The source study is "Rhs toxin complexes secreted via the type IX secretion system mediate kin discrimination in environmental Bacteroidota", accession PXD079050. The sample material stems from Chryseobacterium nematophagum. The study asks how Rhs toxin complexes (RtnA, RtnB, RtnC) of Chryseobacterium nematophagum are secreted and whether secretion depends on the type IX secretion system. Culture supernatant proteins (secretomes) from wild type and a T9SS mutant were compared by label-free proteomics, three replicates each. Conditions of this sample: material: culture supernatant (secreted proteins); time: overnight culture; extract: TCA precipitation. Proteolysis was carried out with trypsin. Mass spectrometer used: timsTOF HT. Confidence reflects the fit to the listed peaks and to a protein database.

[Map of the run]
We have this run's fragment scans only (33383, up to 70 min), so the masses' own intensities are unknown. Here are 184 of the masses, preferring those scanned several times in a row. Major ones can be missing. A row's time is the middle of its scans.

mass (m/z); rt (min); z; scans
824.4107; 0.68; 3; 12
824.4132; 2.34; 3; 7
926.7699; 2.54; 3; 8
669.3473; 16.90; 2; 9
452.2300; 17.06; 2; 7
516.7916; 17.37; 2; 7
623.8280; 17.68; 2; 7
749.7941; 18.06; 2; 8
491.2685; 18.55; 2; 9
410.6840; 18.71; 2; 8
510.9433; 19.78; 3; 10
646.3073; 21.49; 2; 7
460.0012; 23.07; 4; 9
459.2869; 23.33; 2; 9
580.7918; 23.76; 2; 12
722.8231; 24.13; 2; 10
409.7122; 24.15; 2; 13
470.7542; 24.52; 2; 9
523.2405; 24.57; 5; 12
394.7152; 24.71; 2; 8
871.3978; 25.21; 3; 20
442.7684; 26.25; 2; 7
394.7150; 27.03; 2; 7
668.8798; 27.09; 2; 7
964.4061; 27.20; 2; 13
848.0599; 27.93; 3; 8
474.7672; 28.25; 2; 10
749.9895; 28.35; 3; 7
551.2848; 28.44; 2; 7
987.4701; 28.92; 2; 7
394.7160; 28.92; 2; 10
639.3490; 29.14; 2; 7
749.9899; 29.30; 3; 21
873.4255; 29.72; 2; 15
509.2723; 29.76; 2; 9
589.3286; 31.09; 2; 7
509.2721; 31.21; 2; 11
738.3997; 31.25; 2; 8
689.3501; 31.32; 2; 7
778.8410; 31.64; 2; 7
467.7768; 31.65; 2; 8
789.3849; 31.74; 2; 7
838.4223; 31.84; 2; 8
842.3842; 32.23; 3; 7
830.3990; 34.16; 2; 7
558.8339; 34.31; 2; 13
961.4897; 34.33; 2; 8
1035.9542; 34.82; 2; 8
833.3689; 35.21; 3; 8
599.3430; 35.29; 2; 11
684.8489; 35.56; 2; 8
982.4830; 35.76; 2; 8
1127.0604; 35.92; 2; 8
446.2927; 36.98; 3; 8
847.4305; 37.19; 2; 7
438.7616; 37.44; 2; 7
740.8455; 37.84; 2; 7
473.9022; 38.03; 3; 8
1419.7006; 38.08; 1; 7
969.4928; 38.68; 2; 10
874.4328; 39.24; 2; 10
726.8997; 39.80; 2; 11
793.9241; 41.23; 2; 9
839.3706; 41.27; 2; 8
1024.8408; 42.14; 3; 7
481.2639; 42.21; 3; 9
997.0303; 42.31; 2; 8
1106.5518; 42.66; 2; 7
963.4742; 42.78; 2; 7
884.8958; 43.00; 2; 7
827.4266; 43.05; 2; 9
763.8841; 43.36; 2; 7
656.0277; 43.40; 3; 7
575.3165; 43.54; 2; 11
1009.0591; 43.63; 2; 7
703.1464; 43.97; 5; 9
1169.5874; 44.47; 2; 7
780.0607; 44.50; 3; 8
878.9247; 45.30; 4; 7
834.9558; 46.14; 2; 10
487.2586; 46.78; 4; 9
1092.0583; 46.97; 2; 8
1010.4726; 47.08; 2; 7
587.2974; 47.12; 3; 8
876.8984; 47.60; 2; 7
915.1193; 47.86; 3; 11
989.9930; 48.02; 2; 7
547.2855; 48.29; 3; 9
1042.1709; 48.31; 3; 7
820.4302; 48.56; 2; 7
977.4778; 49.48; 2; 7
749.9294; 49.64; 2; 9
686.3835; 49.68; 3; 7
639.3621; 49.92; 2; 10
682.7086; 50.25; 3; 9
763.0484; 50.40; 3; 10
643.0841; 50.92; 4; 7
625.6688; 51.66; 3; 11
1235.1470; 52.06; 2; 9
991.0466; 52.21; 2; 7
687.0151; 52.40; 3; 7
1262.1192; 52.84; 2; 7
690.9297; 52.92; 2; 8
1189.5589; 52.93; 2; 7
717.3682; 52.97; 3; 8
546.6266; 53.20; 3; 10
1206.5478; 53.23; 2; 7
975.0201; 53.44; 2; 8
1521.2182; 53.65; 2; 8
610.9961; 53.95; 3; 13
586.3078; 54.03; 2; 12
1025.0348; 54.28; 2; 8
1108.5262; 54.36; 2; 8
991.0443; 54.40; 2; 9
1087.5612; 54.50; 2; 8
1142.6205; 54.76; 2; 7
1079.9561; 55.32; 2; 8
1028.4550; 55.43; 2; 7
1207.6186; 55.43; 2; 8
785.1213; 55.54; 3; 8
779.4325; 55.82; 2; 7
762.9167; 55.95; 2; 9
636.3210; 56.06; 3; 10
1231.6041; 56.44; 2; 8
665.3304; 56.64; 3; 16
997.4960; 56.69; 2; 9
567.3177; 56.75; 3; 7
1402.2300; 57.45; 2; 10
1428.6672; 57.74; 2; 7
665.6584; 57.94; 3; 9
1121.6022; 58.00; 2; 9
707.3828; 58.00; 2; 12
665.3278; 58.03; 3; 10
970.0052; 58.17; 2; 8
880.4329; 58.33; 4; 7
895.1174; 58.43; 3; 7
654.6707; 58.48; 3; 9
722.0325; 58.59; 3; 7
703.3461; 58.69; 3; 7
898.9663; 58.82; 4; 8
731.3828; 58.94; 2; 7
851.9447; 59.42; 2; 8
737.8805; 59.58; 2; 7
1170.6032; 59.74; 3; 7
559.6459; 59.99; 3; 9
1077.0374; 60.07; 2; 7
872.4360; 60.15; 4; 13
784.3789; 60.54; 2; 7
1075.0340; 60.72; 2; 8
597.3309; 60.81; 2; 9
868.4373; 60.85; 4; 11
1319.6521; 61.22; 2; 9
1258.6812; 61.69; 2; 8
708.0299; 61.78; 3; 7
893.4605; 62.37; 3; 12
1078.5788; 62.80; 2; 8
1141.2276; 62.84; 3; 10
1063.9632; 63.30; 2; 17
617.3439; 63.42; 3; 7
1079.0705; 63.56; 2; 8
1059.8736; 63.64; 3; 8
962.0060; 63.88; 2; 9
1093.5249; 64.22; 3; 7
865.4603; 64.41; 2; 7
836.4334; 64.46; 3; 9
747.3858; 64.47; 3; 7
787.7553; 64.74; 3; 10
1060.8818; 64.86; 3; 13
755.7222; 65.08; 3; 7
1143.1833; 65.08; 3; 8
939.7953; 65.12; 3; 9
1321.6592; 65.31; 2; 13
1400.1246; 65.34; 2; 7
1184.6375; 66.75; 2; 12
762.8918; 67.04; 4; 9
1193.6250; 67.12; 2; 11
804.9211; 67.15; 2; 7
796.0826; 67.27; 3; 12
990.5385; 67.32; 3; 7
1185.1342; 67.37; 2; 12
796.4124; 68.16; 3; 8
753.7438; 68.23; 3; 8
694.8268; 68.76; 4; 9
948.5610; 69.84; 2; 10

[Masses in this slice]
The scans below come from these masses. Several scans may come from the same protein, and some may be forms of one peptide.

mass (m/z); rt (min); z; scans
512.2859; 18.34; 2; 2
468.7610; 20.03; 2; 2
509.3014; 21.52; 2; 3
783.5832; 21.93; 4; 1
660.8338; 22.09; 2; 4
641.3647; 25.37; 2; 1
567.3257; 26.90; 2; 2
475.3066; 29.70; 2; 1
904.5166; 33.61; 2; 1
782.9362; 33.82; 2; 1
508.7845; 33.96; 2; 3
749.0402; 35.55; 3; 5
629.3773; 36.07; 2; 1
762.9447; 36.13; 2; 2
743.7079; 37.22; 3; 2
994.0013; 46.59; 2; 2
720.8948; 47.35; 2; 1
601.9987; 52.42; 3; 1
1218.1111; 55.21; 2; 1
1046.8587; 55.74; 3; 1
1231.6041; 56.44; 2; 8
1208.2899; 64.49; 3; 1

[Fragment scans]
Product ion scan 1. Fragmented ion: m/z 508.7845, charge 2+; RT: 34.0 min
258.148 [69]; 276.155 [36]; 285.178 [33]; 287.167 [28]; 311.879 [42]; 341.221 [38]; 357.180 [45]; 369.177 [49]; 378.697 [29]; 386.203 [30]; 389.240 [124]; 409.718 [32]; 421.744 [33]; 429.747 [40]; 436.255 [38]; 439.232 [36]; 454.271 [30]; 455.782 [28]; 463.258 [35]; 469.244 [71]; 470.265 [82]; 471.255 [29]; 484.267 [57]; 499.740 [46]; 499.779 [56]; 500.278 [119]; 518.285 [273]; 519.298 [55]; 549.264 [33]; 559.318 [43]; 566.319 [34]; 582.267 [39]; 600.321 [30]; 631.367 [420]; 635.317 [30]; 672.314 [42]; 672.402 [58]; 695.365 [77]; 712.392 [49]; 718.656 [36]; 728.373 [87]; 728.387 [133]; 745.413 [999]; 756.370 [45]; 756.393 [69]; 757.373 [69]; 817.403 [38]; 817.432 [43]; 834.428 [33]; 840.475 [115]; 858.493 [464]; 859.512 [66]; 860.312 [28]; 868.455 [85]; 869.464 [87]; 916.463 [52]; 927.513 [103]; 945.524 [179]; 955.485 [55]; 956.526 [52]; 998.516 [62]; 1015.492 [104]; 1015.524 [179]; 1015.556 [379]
Best match: ASLNLELEK, probability 99%
Peak assignments: 276.155 [y2] | 389.240 [y3] | 518.285 [y4] | 631.367 [y5] | 745.413 [y6] | 858.493 [y7] | 429.747 [y7 2+] | 945.524 [y8] | 386.203 [b4] | 258.148 [y2-H2O] | 728.387 [y6-NH3] | 840.475 [y7-H2O] | 927.513 [y8-H2O] | 369.177 [b4-NH3] | 499.779 [parent-H2O 2+]

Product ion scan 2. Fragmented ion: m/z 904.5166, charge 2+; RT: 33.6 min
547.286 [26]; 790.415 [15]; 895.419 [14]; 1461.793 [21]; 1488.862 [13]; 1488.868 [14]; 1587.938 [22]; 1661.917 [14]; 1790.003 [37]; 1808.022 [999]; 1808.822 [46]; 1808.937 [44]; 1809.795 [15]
Best match: GYVNIKDKVTITELSK, probability 90%
Peak assignments: 1488.862 [y13] | 1587.938 [y14] | 547.286 [b5] | 790.415 [b7] | 1461.793 [b13] | 1661.917 [b15] | 1808.022 [parent]

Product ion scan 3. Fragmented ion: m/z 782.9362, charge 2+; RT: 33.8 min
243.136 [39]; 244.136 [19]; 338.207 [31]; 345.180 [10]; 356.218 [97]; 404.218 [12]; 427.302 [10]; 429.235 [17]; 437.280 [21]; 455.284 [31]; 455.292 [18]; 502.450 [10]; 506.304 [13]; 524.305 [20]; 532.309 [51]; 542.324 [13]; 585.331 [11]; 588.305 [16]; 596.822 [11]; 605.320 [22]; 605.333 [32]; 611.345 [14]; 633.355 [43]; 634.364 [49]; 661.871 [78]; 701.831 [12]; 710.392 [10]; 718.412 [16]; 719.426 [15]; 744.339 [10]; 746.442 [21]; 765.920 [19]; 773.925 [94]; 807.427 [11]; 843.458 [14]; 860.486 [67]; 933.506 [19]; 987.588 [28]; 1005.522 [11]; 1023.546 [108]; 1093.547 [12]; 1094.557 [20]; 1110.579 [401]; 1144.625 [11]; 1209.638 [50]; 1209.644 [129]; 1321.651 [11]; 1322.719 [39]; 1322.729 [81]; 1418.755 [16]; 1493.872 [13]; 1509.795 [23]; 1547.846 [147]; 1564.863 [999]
Best match: ELLVSYNLTKQEK, probability 99%
Peak assignments: 404.218 [y3] | 532.309 [y4] | 633.355 [y5] | 746.442 [y6] | 860.486 [y7] | 1023.546 [y8] | 1110.579 [y9] | 1209.644 [y10] | 605.333 [y10 2+] | 1322.729 [y11] | 661.871 [y11 2+] | 718.412 [y12 2+] | 243.136 [b2] | 356.218 [b3] | 455.284 [b4] | 542.324 [b5] | 1418.755 [b12] | 843.458 [y7-NH3] | 1093.547 [y9-NH3] | 596.822 [y10-NH3 2+] | 338.207 [b3-H2O] | 437.280 [b4-H2O] | 524.305 [b5-H2O] | 1144.625 [b10-NH3] | 773.925 [parent-H2O 2+] | 1564.863 [parent]

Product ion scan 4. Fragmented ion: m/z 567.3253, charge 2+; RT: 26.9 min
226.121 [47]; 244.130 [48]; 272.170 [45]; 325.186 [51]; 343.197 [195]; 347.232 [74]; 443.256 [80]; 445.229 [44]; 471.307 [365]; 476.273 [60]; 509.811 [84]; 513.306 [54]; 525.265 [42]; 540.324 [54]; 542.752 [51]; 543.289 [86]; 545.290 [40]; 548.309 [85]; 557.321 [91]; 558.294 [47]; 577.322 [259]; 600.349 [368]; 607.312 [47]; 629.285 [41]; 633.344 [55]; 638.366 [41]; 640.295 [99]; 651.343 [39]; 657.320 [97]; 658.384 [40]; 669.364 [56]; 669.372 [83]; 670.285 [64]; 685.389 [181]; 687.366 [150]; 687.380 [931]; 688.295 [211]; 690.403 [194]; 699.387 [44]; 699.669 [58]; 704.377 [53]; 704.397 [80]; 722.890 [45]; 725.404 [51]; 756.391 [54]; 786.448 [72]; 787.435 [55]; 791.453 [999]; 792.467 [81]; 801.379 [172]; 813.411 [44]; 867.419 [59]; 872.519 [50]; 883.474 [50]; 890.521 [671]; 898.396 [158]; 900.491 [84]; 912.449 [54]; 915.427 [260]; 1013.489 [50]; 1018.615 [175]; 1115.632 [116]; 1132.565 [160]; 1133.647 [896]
Best match: DKVTITELSK, probability 99%
Peak assignments: 347.232 [y3] | 476.273 [y4] | 577.322 [y5] | 690.403 [y6] | 791.453 [y7] | 890.521 [y8] | 1018.615 [y9] | 509.811 [y9 2+] | 244.130 [b2] | 343.197 [b3] | 557.321 [b5] | 658.384 [b6] | 872.519 [y8-H2O] | 226.121 [b2-H2O] | 325.186 [b3-H2O] | 883.474 [b8-NH3] | 1133.647 [parent] | 445.229 [internal-TITE]

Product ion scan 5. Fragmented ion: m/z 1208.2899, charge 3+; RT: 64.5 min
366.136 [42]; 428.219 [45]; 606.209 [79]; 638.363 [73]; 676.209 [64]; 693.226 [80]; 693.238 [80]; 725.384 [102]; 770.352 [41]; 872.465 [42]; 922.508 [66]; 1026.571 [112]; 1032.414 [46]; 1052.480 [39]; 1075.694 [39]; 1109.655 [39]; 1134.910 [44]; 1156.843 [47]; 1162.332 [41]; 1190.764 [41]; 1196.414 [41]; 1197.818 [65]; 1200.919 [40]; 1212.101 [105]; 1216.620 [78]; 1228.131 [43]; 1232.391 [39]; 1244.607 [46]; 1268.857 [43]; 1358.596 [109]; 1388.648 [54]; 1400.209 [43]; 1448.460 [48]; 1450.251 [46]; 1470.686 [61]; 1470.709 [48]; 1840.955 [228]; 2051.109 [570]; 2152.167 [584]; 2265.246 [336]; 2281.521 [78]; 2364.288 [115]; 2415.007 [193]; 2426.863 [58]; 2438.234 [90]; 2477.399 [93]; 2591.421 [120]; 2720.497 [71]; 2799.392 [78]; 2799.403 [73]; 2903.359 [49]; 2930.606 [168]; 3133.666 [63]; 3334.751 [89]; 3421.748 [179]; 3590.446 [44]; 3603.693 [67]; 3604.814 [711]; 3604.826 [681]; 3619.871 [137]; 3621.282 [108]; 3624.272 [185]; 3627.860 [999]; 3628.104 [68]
Best match: SNSSDDSPLENLVLTPLPDGTYKELLVSYNLTK, probability 99%
Peak assignments: 638.363 [y5] | 725.384 [y6] | 872.465 [y15 2+] | 1840.955 [y16] | 2051.109 [y18] | 2152.167 [y19] | 2265.246 [y20] | 2364.288 [y21] | 2477.399 [y22] | 2591.421 [y23] | 2720.497 [y24] | 2930.606 [y26] | 3334.751 [y30] | 3421.748 [y31] | 606.209 [b6] | 693.238 [b7] | 1032.414 [b10] | 1358.596 [b13] | 2799.392 [b26] | 1400.209 [b26 2+] | 676.209 [b7-NH3]

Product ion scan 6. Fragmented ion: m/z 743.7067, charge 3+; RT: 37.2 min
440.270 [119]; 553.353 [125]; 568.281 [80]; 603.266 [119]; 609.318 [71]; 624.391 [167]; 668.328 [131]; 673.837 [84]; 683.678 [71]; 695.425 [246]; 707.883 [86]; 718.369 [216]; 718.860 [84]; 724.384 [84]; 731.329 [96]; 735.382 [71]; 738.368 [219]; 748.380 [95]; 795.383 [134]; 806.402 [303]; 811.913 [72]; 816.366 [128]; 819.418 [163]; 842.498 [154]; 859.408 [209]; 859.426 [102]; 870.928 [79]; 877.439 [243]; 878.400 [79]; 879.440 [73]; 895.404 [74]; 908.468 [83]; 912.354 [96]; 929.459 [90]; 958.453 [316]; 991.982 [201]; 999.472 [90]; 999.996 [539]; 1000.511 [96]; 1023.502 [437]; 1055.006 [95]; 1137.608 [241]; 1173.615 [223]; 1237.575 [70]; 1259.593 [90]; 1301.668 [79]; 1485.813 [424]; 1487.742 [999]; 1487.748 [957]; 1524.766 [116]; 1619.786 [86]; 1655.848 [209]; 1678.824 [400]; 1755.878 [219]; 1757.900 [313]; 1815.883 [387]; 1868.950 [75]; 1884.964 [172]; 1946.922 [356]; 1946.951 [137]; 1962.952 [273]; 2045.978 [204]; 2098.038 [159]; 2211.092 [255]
Best match: MVNQTNQLYIFASSDKNQK, probability 99%
Peak assignments: 806.402 [y7] | 877.439 [y8] | 1137.608 [y10] | 1655.848 [y14] | 1884.964 [y16] | 999.996 [y17 2+] | 2098.038 [y18] | 816.366 [b7] | 929.459 [b8] | 859.426 [y8-H2O] | 1524.766 [y13-NH3] | 819.418 [y14-H2O 2+]

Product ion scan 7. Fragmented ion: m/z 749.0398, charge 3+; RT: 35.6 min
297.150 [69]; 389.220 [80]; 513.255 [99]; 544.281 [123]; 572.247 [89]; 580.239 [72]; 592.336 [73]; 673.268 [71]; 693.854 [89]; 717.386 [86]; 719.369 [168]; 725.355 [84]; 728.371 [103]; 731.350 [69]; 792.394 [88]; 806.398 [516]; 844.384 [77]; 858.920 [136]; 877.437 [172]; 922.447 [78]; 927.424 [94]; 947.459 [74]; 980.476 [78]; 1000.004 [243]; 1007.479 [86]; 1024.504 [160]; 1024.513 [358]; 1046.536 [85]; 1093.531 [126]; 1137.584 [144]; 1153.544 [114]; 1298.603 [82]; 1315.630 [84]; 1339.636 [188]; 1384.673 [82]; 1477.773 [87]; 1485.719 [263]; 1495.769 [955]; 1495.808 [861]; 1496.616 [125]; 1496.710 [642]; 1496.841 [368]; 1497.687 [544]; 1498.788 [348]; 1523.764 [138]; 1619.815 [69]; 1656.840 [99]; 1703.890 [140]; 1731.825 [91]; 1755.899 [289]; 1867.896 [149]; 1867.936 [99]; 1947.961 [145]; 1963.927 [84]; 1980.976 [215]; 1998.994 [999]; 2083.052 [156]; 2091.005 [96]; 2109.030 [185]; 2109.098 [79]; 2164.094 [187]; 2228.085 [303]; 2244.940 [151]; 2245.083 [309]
Relative to scan 6, this peptide measures about 16.00 Da heavier. Shared peaks include scan 6's y7, y8, y10 and y17 2+.
Best match: M[+15.9949]VNQTNQLYIFASSDKNQK, probability 90%
Peak assignments: 389.220 [y3] | 719.369 [y6] | 806.398 [y7] | 877.437 [y8] | 1024.504 [y9] | 1137.584 [y10] | 1998.994 [y17] | 1000.004 [y17 2+] | 1007.479 [y9-NH3] | 1523.764 [y13-H2O] | 1867.936 [y16-NH3] | 1980.976 [y17-H2O] | 572.247 [b5-H2O] | 927.424 [b8-H2O] | 2245.083 [parent]

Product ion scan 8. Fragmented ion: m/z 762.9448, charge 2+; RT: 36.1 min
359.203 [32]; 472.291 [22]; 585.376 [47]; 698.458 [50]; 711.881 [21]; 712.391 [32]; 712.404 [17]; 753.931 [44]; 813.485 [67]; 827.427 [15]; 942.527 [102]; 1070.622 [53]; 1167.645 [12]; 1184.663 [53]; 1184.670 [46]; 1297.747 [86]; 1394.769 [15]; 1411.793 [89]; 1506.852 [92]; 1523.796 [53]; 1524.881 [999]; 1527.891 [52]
Best match: ININKEDIIISPR, probability 99%
Peak assignments: 359.203 [y3] | 472.291 [y4] | 585.376 [y5] | 698.458 [y6] | 813.485 [y7] | 942.527 [y8] | 1070.622 [y9] | 1184.663 [y10] | 1297.747 [y11] | 1411.793 [y12] | 712.404 [b6] | 827.427 [b7] | 1167.645 [y10-NH3] | 1394.769 [y12-NH3] | 753.931 [parent-H2O 2+] | 1524.881 [parent]

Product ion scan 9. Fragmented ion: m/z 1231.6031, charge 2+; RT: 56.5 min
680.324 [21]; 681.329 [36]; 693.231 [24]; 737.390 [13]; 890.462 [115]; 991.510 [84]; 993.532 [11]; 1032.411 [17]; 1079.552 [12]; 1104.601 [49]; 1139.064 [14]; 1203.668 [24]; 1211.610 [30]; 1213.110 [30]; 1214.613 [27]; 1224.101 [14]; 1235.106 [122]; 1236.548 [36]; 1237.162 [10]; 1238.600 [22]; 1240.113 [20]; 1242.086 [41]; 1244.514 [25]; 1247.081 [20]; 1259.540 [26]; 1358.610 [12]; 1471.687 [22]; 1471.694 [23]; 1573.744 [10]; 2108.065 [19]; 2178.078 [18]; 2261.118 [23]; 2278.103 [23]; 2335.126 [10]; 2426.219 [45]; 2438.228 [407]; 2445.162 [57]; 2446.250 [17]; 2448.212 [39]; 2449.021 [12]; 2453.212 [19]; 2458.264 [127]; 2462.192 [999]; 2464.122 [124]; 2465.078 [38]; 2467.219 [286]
Relative to scan 5, this peptide measures about 1160.66 Da lighter. The peaks in common include scan 5's b7, b10 and b13. Moved by the same mass: scan 5's y18 to 890.462 (y8 here), y19 to 991.510 (y9 here), y20 to 1104.601 (y10 here), y31 to 2261.118 (y21 here).
Best match: SNSSDDSPLENLVLTPLPDGTYK, probability 90%
Peak assignments: 680.324 [y6] | 890.462 [y8] | 991.510 [y9] | 1104.601 [y10] | 1203.668 [y11] | 2261.118 [y21] | 693.231 [b7] | 1032.411 [b10] | 1259.540 [b12] | 1358.610 [b13] | 1471.694 [b14] | 2462.192 [parent]

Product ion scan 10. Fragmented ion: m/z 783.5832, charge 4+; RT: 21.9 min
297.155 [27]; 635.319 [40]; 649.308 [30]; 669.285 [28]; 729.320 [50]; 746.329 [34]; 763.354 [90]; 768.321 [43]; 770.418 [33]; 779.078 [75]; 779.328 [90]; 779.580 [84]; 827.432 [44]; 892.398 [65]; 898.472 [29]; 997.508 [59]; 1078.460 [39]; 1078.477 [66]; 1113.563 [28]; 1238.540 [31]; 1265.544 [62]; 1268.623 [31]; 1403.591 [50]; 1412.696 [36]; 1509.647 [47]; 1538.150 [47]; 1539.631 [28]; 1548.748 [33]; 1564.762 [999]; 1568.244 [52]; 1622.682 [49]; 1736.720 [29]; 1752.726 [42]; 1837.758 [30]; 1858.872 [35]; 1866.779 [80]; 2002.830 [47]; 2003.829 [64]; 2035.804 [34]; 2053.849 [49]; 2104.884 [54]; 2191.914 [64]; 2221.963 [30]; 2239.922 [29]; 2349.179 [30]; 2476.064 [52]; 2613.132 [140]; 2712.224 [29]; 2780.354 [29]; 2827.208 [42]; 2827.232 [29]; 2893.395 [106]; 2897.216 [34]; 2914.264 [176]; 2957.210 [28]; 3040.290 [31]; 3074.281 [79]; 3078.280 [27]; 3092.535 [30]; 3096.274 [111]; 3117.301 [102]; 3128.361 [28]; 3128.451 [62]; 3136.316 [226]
Best match: GC[+57.0215]SDVHNGISTHNENNTSEWENC[+57.0215]KADR, probability 95%
Peak assignments: 649.308 [y5] | 763.354 [y6] | 892.398 [y7] | 1078.477 [y8] | 1509.647 [y12] | 1752.726 [y14] | 1866.779 [y15] | 2003.829 [y16] | 2104.884 [y17] | 2191.914 [y18] | 2476.064 [y21] | 1238.540 [y21 2+] | 2613.132 [y22] | 2712.224 [y23] | 2827.208 [y24] | 2914.264 [y25] | 729.320 [y25 4+] | 3074.281 [y26] | 1265.544 [b12] | 1622.682 [b15] | 1736.720 [b16] | 1837.758 [b17] | 2053.849 [b19] | 2239.922 [b20] | 2957.210 [b26] | 746.329 [y6-NH3] | 2897.216 [y25-NH3] | 2035.804 [b19-H2O] | 779.078 [parent-H2O 4+] | 779.328 [parent-NH3 4+] | 779.580 [parent-NH3 4+ isotope]

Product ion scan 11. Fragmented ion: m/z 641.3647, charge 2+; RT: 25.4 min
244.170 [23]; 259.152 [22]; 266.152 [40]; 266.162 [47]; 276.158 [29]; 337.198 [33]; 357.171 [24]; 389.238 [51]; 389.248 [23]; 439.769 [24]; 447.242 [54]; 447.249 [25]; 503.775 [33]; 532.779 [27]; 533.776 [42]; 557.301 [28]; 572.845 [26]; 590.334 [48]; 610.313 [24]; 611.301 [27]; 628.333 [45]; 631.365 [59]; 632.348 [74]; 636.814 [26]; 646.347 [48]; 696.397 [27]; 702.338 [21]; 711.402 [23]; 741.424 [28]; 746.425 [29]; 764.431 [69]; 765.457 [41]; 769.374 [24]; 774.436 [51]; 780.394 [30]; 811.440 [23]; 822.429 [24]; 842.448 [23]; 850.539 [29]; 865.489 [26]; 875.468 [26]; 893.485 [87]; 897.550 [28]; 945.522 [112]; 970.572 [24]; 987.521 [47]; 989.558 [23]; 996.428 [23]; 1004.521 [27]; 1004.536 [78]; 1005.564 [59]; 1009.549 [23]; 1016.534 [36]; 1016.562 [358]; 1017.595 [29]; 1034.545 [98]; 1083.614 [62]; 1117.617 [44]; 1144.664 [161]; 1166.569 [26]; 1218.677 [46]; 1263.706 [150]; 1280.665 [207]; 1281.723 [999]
Against scan 1, this peptide measures about 265.16 Da heavier. Recurring here: scan 1's y2, y3, y5 and y8.
Best match: HKASLNLELEK, probability 99%
Peak assignments: 276.158 [y2] | 389.238 [y3] | 631.365 [y5] | 945.522 [y8] | 1016.562 [y9] | 1144.664 [y10] | 266.162 [b2] | 337.198 [b3] | 764.431 [b7] | 893.485 [b8] | 447.242 [b8 2+] | 746.425 [b7-H2O] | 875.468 [b8-H2O] | 1117.617 [b10-H2O] | 865.489 [a8] | 632.348 [parent-H2O 2+] | 1281.723 [parent]

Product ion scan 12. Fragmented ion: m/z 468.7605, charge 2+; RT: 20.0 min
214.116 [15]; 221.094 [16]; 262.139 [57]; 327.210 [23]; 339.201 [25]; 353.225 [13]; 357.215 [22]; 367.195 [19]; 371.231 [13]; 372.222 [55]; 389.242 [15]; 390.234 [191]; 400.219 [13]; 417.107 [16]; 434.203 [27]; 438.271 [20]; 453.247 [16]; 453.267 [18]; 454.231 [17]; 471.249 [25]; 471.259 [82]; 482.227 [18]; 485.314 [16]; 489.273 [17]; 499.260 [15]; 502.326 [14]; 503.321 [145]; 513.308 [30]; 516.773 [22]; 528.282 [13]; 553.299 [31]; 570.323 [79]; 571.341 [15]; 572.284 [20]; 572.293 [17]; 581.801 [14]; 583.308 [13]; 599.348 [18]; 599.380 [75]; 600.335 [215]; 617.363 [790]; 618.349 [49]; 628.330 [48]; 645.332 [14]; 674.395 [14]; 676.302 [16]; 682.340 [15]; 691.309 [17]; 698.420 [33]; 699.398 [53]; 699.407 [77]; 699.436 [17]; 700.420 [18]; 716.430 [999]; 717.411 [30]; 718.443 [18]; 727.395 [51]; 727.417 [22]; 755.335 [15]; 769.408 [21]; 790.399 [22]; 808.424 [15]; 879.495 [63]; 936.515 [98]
Against scan 2, the neutral mass is about 871.51 Da lighter. Recurring here: scan 2's b7. Moved by the same mass: scan 2's y13 to 617.363 (y5 here), y14 to 716.430 (y6 here).
Best match: GYVNIKDK, probability 99%
Peak assignments: 262.139 [y2] | 390.234 [y3] | 503.321 [y4] | 617.363 [y5] | 716.430 [y6] | 879.495 [y7] | 221.094 [b2] | 434.203 [b4] | 790.399 [b7] | 372.222 [y3-H2O] | 485.314 [y4-H2O] | 599.348 [y5-H2O] | 600.335 [y5-NH3] | 698.420 [y6-H2O] | 699.407 [y6-NH3] | 936.515 [parent] | 357.215 [internal-IKD] | 471.259 [internal-NIKD]

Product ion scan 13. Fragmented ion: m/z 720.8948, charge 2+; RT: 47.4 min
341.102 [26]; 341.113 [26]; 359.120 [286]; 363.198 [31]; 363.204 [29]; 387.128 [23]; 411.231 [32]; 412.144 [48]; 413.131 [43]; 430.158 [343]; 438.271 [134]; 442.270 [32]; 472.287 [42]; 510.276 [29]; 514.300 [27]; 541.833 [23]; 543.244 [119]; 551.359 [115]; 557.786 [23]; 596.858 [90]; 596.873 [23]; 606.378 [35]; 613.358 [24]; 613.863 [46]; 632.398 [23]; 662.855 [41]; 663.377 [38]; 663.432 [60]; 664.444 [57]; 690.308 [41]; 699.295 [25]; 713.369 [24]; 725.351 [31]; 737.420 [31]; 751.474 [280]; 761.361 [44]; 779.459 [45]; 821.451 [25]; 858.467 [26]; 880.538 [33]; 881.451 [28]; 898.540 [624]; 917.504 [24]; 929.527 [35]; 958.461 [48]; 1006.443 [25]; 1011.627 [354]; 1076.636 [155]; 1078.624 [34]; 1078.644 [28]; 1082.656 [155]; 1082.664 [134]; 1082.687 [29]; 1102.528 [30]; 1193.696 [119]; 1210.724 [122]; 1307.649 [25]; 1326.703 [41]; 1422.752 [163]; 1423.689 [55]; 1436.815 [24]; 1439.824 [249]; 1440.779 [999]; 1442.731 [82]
Best match: DDQAIFSLIYKK, probability 99%
Peak assignments: 438.271 [y3] | 551.359 [y4] | 664.444 [y5] | 751.474 [y6] | 898.540 [y7] | 1011.627 [y8] | 1082.664 [y9] | 541.833 [y9 2+] | 1210.724 [y10] | 663.377 [y11 2+] | 359.120 [b3] | 430.158 [b4] | 543.244 [b5] | 690.308 [b6] | 880.538 [y7-H2O] | 1193.696 [y10-NH3] | 596.858 [y10-H2O 2+] | 341.113 [b3-H2O] | 412.144 [b4-H2O] | 413.131 [b4-NH3] | 1440.779 [parent]

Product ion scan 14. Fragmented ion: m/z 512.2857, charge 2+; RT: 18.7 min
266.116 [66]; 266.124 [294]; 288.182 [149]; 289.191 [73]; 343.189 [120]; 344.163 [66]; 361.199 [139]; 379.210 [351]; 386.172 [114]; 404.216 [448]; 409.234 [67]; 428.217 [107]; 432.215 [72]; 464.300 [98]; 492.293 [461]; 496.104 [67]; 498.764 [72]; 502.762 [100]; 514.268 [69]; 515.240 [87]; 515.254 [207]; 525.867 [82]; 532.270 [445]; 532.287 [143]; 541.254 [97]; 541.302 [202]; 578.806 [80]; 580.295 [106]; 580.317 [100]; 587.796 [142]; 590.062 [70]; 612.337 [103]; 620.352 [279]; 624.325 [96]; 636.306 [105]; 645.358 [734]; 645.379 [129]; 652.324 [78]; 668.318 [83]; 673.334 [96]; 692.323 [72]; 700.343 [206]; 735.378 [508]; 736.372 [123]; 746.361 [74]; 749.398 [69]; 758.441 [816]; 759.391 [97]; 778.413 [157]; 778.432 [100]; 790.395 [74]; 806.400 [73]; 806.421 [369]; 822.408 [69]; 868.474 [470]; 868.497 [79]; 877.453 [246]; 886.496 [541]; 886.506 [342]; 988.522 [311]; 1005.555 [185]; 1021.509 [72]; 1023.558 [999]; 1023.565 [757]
Best match: HQIIQN[+0.9840]AAK, probability 99%
Peak assignments: 289.191 [y3] | 404.216 [y4] | 532.270 [y5] | 645.358 [y6] | 758.441 [y7] | 886.496 [y8] | 266.124 [b2] | 379.210 [b3] | 492.293 [b4] | 620.352 [b5] | 735.378 [b6] | 806.421 [b7] | 877.453 [b8] | 515.240 [y5-NH3] | 361.199 [b3-H2O] | 464.300 [a4] | 1023.558 [parent] | 428.217 [internal-IQN[+0.9840]A]

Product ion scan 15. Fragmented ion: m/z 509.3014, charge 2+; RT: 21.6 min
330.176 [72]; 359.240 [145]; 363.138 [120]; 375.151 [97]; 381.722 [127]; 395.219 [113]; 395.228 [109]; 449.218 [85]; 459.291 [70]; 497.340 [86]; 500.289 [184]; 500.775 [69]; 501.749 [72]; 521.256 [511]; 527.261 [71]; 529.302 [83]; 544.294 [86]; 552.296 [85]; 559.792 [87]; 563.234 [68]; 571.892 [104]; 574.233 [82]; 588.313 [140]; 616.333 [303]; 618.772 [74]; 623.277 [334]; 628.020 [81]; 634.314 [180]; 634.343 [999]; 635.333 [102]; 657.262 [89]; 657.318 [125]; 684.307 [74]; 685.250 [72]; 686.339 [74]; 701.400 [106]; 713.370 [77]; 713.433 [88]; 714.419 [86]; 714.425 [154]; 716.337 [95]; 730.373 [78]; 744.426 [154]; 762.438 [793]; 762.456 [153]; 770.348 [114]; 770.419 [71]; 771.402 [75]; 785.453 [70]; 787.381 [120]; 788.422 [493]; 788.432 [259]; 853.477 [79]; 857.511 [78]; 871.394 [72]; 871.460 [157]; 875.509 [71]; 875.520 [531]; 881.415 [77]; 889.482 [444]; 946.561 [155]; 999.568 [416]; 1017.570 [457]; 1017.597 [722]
Best match: AAIKLTDASK, probability 99%
Peak assignments: 521.256 [y5] | 634.343 [y6] | 762.438 [y7] | 381.722 [y7 2+] | 875.520 [y8] | 946.561 [y9] | 497.340 [b5] | 616.333 [y6-H2O] | 744.426 [y7-H2O] | 857.511 [y8-H2O] | 853.477 [b9-H2O] | 500.289 [parent-H2O 2+] | 1017.597 [parent] | 375.151 [internal-TDAS]

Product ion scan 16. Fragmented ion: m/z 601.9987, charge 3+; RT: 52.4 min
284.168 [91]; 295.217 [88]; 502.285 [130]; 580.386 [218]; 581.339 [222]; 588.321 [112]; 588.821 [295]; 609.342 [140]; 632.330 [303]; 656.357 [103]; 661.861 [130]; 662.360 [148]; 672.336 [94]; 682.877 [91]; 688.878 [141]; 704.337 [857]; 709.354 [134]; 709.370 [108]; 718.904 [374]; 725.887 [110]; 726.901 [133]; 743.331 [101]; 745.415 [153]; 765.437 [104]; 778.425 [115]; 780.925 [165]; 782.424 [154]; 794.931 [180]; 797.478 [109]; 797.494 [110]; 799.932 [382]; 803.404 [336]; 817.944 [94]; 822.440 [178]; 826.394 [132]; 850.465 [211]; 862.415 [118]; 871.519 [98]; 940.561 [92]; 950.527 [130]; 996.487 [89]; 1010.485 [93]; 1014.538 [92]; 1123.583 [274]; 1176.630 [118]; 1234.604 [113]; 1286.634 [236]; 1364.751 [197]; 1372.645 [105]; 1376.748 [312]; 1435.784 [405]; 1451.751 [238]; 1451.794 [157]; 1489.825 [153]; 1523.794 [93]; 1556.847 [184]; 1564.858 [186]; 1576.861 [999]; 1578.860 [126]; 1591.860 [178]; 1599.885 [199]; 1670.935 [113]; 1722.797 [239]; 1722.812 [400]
Best match: NISLLSPEKIQ[+0.9840]EYIR, probability 95%
Peak assignments: 709.354 [y5] | 822.440 [y6] | 950.527 [y7] | 1176.630 [y9] | 588.821 [y9 2+] | 632.330 [y10 2+] | 1376.748 [y11] | 688.878 [y11 2+] | 1489.825 [y12] | 745.415 [y12 2+] | 1576.861 [y13]

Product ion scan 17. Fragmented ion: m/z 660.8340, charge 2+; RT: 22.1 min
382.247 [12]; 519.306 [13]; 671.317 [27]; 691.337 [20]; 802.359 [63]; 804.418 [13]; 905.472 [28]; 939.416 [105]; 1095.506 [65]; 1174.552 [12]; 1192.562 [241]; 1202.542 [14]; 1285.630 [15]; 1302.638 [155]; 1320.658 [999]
Best match: KPGVHMTMTYR, probability 99%
Peak assignments: 671.317 [y5] | 802.359 [y6] | 939.416 [y7] | 1095.506 [y9] | 1192.562 [y10] | 382.247 [b4] | 519.306 [b5] | 1174.552 [y10-H2O] | 1320.658 [parent]

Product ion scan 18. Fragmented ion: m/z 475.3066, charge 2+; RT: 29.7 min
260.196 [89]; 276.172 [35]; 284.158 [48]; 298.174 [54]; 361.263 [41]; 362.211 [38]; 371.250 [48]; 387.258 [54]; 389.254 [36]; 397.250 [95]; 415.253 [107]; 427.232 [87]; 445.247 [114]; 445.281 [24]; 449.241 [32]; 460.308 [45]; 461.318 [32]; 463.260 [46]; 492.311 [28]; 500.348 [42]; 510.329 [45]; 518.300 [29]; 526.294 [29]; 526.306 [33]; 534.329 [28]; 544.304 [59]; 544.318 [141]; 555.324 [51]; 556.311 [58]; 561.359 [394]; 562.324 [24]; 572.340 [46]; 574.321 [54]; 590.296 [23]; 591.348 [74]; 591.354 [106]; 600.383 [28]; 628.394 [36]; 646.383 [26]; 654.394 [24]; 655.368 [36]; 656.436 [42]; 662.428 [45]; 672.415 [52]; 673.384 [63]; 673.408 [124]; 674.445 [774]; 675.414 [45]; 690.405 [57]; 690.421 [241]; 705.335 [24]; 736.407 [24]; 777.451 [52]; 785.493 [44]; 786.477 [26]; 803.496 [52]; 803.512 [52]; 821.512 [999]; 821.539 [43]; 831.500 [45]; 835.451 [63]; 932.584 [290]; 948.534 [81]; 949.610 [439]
Best match: KFITTVLK, probability 99%
Peak assignments: 260.196 [y2] | 460.308 [y4] | 561.359 [y5] | 674.445 [y6] | 821.512 [y7] | 276.172 [b2] | 389.254 [b3] | 591.348 [b5] | 690.421 [b6] | 803.496 [b7] | 656.436 [y6-H2O] | 574.321 [b5-NH3] | 672.415 [b6-H2O] | 673.384 [b6-NH3] | 785.493 [b7-H2O] | 786.477 [b7-NH3] | 361.263 [a3] | 949.610 [parent] | 415.253 [internal-ITTV]

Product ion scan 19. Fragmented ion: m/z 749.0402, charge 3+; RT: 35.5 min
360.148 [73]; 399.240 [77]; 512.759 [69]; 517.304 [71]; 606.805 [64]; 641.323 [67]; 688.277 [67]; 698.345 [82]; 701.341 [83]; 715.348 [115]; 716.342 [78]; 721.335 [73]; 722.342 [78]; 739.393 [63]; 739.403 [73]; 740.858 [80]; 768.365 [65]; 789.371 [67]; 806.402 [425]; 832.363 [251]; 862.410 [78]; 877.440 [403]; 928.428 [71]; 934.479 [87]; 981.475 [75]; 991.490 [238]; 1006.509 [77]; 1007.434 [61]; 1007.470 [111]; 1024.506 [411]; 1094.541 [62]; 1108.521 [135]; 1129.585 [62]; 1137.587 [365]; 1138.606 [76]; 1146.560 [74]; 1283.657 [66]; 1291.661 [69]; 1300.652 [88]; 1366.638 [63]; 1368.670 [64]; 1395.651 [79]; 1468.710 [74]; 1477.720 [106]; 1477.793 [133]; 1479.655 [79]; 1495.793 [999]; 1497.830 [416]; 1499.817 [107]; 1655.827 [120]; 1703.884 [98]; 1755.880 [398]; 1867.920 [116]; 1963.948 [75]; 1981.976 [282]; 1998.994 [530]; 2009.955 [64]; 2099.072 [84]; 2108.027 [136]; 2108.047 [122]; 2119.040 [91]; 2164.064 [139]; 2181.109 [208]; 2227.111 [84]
Same precursor as scan 7 and at about the same time. Shared peaks include scan 7's y7, y8, y9, y10 and y17.
Best match: M[+15.9949]VNQTNQLYIFASSDKNQK, probability 99%
Peak assignments: 517.304 [y4] | 806.402 [y7] | 877.440 [y8] | 1024.506 [y9] | 512.759 [y9 2+] | 1137.587 [y10] | 1300.652 [y11] | 1655.827 [y14] | 1998.994 [y17] | 832.363 [b7] | 1108.521 [b9] | 1368.670 [b11] | 789.371 [y7-NH3] | 1006.509 [y9-H2O] | 1007.470 [y9-NH3] | 1867.920 [y16-NH3] | 934.479 [y16-NH3 2+] | 1981.976 [y17-NH3] | 991.490 [y17-NH3 2+] | 768.365 [b7-CH4SO] | 928.428 [b8-NH3]

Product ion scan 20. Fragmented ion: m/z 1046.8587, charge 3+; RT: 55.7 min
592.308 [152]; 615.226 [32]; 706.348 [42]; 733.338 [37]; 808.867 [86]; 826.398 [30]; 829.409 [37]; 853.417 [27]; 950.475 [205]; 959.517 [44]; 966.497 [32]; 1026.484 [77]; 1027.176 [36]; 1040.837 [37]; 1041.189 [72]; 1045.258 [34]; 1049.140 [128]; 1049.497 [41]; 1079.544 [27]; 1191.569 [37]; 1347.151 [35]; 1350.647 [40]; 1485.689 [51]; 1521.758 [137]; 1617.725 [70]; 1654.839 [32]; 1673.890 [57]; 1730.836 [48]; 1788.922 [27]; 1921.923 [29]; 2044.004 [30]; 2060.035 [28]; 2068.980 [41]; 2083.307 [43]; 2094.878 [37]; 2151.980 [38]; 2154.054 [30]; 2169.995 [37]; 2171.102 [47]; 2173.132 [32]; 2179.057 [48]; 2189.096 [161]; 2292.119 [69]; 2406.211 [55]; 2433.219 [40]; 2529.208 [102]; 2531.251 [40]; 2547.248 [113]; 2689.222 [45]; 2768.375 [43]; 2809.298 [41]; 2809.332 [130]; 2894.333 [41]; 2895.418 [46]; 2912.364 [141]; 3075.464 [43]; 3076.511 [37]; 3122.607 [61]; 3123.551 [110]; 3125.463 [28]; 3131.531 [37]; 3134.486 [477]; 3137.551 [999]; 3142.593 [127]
Best match: EIGANTFLLKPFENVDGTNQPFNPANYK, probability 90%
Peak assignments: 592.308 [y5] | 706.348 [y6] | 853.417 [y7] | 950.475 [y8] | 1350.647 [y12] | 1026.484 [y18 2+] | 2406.211 [y21] | 2768.375 [y24] | 733.338 [b7] | 959.517 [b9] | 1673.890 [b15] | 1788.922 [b16] | 2189.096 [b20] | 2433.219 [b22] | 2547.248 [b23] | 829.409 [b8-NH3] | 2044.004 [b19-NH3] | 2171.102 [b20-H2O] | 2529.208 [b23-H2O] | 1040.837 [parent-H2O 3+] | 1041.189 [parent-NH3 3+]

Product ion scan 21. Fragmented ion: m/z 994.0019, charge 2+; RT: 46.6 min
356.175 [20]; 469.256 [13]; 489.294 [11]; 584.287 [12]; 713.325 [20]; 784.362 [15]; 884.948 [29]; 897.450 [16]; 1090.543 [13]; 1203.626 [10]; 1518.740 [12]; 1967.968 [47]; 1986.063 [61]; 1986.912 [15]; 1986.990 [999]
Best match: AFHIDEALNGMAIDKWR, probability 90%
Peak assignments: 489.294 [y3] | 1090.543 [y9] | 1203.626 [y10] | 1518.740 [y13] | 884.948 [y15 2+] | 356.175 [b3] | 469.256 [b4] | 584.287 [b5] | 713.325 [b6] | 784.362 [b7] | 897.450 [b8] | 1986.990 [parent]

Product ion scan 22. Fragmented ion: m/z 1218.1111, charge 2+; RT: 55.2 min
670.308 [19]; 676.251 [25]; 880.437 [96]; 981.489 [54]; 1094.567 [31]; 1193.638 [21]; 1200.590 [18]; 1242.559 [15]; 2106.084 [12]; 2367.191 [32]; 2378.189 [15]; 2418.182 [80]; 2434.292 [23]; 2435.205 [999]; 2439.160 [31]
Best match: ENSSGNSPLENIVLTPLSDGTYK, probability 90%
Peak assignments: 670.308 [y6] | 880.437 [y8] | 981.489 [y9] | 1094.567 [y10] | 1193.638 [y11] | 676.251 [b7] | 1242.559 [b12]

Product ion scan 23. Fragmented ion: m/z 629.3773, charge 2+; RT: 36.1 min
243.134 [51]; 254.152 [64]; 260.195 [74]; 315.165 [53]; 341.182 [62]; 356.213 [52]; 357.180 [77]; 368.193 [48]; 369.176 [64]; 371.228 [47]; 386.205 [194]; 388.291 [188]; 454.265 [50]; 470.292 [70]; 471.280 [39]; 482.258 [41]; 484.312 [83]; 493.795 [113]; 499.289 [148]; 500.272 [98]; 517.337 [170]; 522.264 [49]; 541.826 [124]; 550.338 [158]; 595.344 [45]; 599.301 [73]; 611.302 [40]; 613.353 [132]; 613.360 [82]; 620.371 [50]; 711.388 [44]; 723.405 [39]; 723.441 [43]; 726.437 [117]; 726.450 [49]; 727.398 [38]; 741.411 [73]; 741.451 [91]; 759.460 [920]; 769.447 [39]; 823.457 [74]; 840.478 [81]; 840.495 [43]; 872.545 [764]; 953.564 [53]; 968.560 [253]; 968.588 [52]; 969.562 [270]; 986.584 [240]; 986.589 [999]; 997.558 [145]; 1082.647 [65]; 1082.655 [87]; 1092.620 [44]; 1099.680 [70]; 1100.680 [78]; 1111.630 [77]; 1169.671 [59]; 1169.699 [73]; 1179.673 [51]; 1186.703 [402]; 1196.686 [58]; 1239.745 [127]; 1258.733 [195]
Relative to scan 1, the neutral mass is about 241.19 Da heavier. The peaks in common include that scan's b4. Shifted by that mass: that scan's y2 to 517.337 (y4 here), y4 to 759.460 (y6 here), y5 to 872.545 (y7 here), y6 to 986.589 (y8 here), y7 to 1099.680 (y9 here).
Best match: ASLNLELEKIK, probability 99%
Peak assignments: 260.195 [y2] | 388.291 [y3] | 517.337 [y4] | 759.460 [y6] | 872.545 [y7] | 986.589 [y8] | 493.795 [y8 2+] | 1099.680 [y9] | 550.338 [y9 2+] | 1186.703 [y10] | 386.205 [b4] | 499.289 [b5] | 741.411 [b7] | 1111.630 [b10] | 741.451 [y6-H2O] | 371.228 [y6-H2O 2+] | 968.588 [y8-H2O] | 969.562 [y8-NH3] | 1082.647 [y9-NH3] | 541.826 [y9-NH3 2+] | 1169.671 [y10-NH3] | 254.152 [b3-H2O] | 368.193 [b4-H2O] | 369.176 [b4-NH3] | 482.258 [b5-NH3] | 611.302 [b6-NH3] | 723.405 [b7-H2O] | 620.371 [parent-H2O 2+] | 243.134 [internal-LE] | 315.165 [internal-SLN] | 484.312 [internal-LEKI] | 500.272 [internal-ELEK] | 1100.680 [y9 isotope]

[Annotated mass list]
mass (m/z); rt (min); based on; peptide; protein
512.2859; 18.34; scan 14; HQIIQN[+0.9840]AAK; Uncharacterized protein (A0A3M7LEV2)
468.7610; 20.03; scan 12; GYVNIKDK; Uncharacterized protein (A0A3M7LEV2)
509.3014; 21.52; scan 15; AAIKLTDASK; Uncharacterized protein (A0A3M7LEV2)
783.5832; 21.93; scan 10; GC[+57.0215]SDVHNGISTHNENNTSEWENC[+57.0215]KADR; Uncharacterized protein (A0A3M7LEV2)
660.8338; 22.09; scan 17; KPGVHMTMTYR; Uncharacterized protein (A0A3M7LEV2)
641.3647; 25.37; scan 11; HKASLNLELEK; Uncharacterized protein (A0A3M7LEV2)
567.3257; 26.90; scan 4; DKVTITELSK; Uncharacterized protein (A0A3M7LEV2)
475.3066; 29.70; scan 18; KFITTVLK; Uncharacterized protein (A0A3M7LEV2)
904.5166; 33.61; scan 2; GYVNIKDKVTITELSK; Uncharacterized protein (A0A3M7LEV2)
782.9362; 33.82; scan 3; ELLVSYNLTKQEK; Uncharacterized protein (A0A3M7LEV2)
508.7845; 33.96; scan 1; ASLNLELEK; Uncharacterized protein (A0A3M7LEV2)
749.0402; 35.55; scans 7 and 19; M[+15.9949]VNQTNQLYIFASSDKNQK; Molecular chaperone GroES (A0A3M7LG16)
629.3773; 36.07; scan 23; ASLNLELEKIK; Uncharacterized protein (A0A3M7LEV2)
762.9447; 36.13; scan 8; ININKEDIIISPR; Molecular chaperone GroES (A0A3M7LG16)
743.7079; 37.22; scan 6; MVNQTNQLYIFASSDKNQK; Molecular chaperone GroES (A0A3M7LG16)
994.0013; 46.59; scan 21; AFHIDEALNGMAIDKWR; Uncharacterized protein (A0A3M7LEV2)
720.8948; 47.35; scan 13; DDQAIFSLIYKK; Molecular chaperone GroES (A0A3M7LG16)
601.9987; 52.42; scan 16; NISLLSPEKIQ[+0.9840]EYIR; Uncharacterized protein (A0A3M7LEV2)
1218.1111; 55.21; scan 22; ENSSGNSPLENIVLTPLSDGTYK; a variant or close relative of Uncharacterized protein (A0A3M7LEV2)
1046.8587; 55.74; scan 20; EIGANTFLLKPFENVDGTNQPFNPANYK; Molecular chaperone GroES (A0A3M7LG16)
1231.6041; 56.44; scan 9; SNSSDDSPLENLVLTPLPDGTYK; Uncharacterized protein (A0A3M7LEV2)
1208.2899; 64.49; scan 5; SNSSDDSPLENLVLTPLPDGTYKELLVSYNLTK; Uncharacterized protein (A0A3M7LEV2)

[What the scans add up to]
- Scans 1, 2, 3, 4, 5, 9, 10, 11, 12, 14, 15, 16, 17, 18, 21, 22 and 23: 17 peptides of Uncharacterized protein (D1632_00145, A0A3M7LEV2) or of its close relatives.
- Scans 6, 7, 8, 13, 19 and 20: 4 peptides of Molecular chaperone GroES (D1632_00595, A0A3M7LG16). These scans cover residues 61-72, 75-102 and 113-144 of its 230 residues.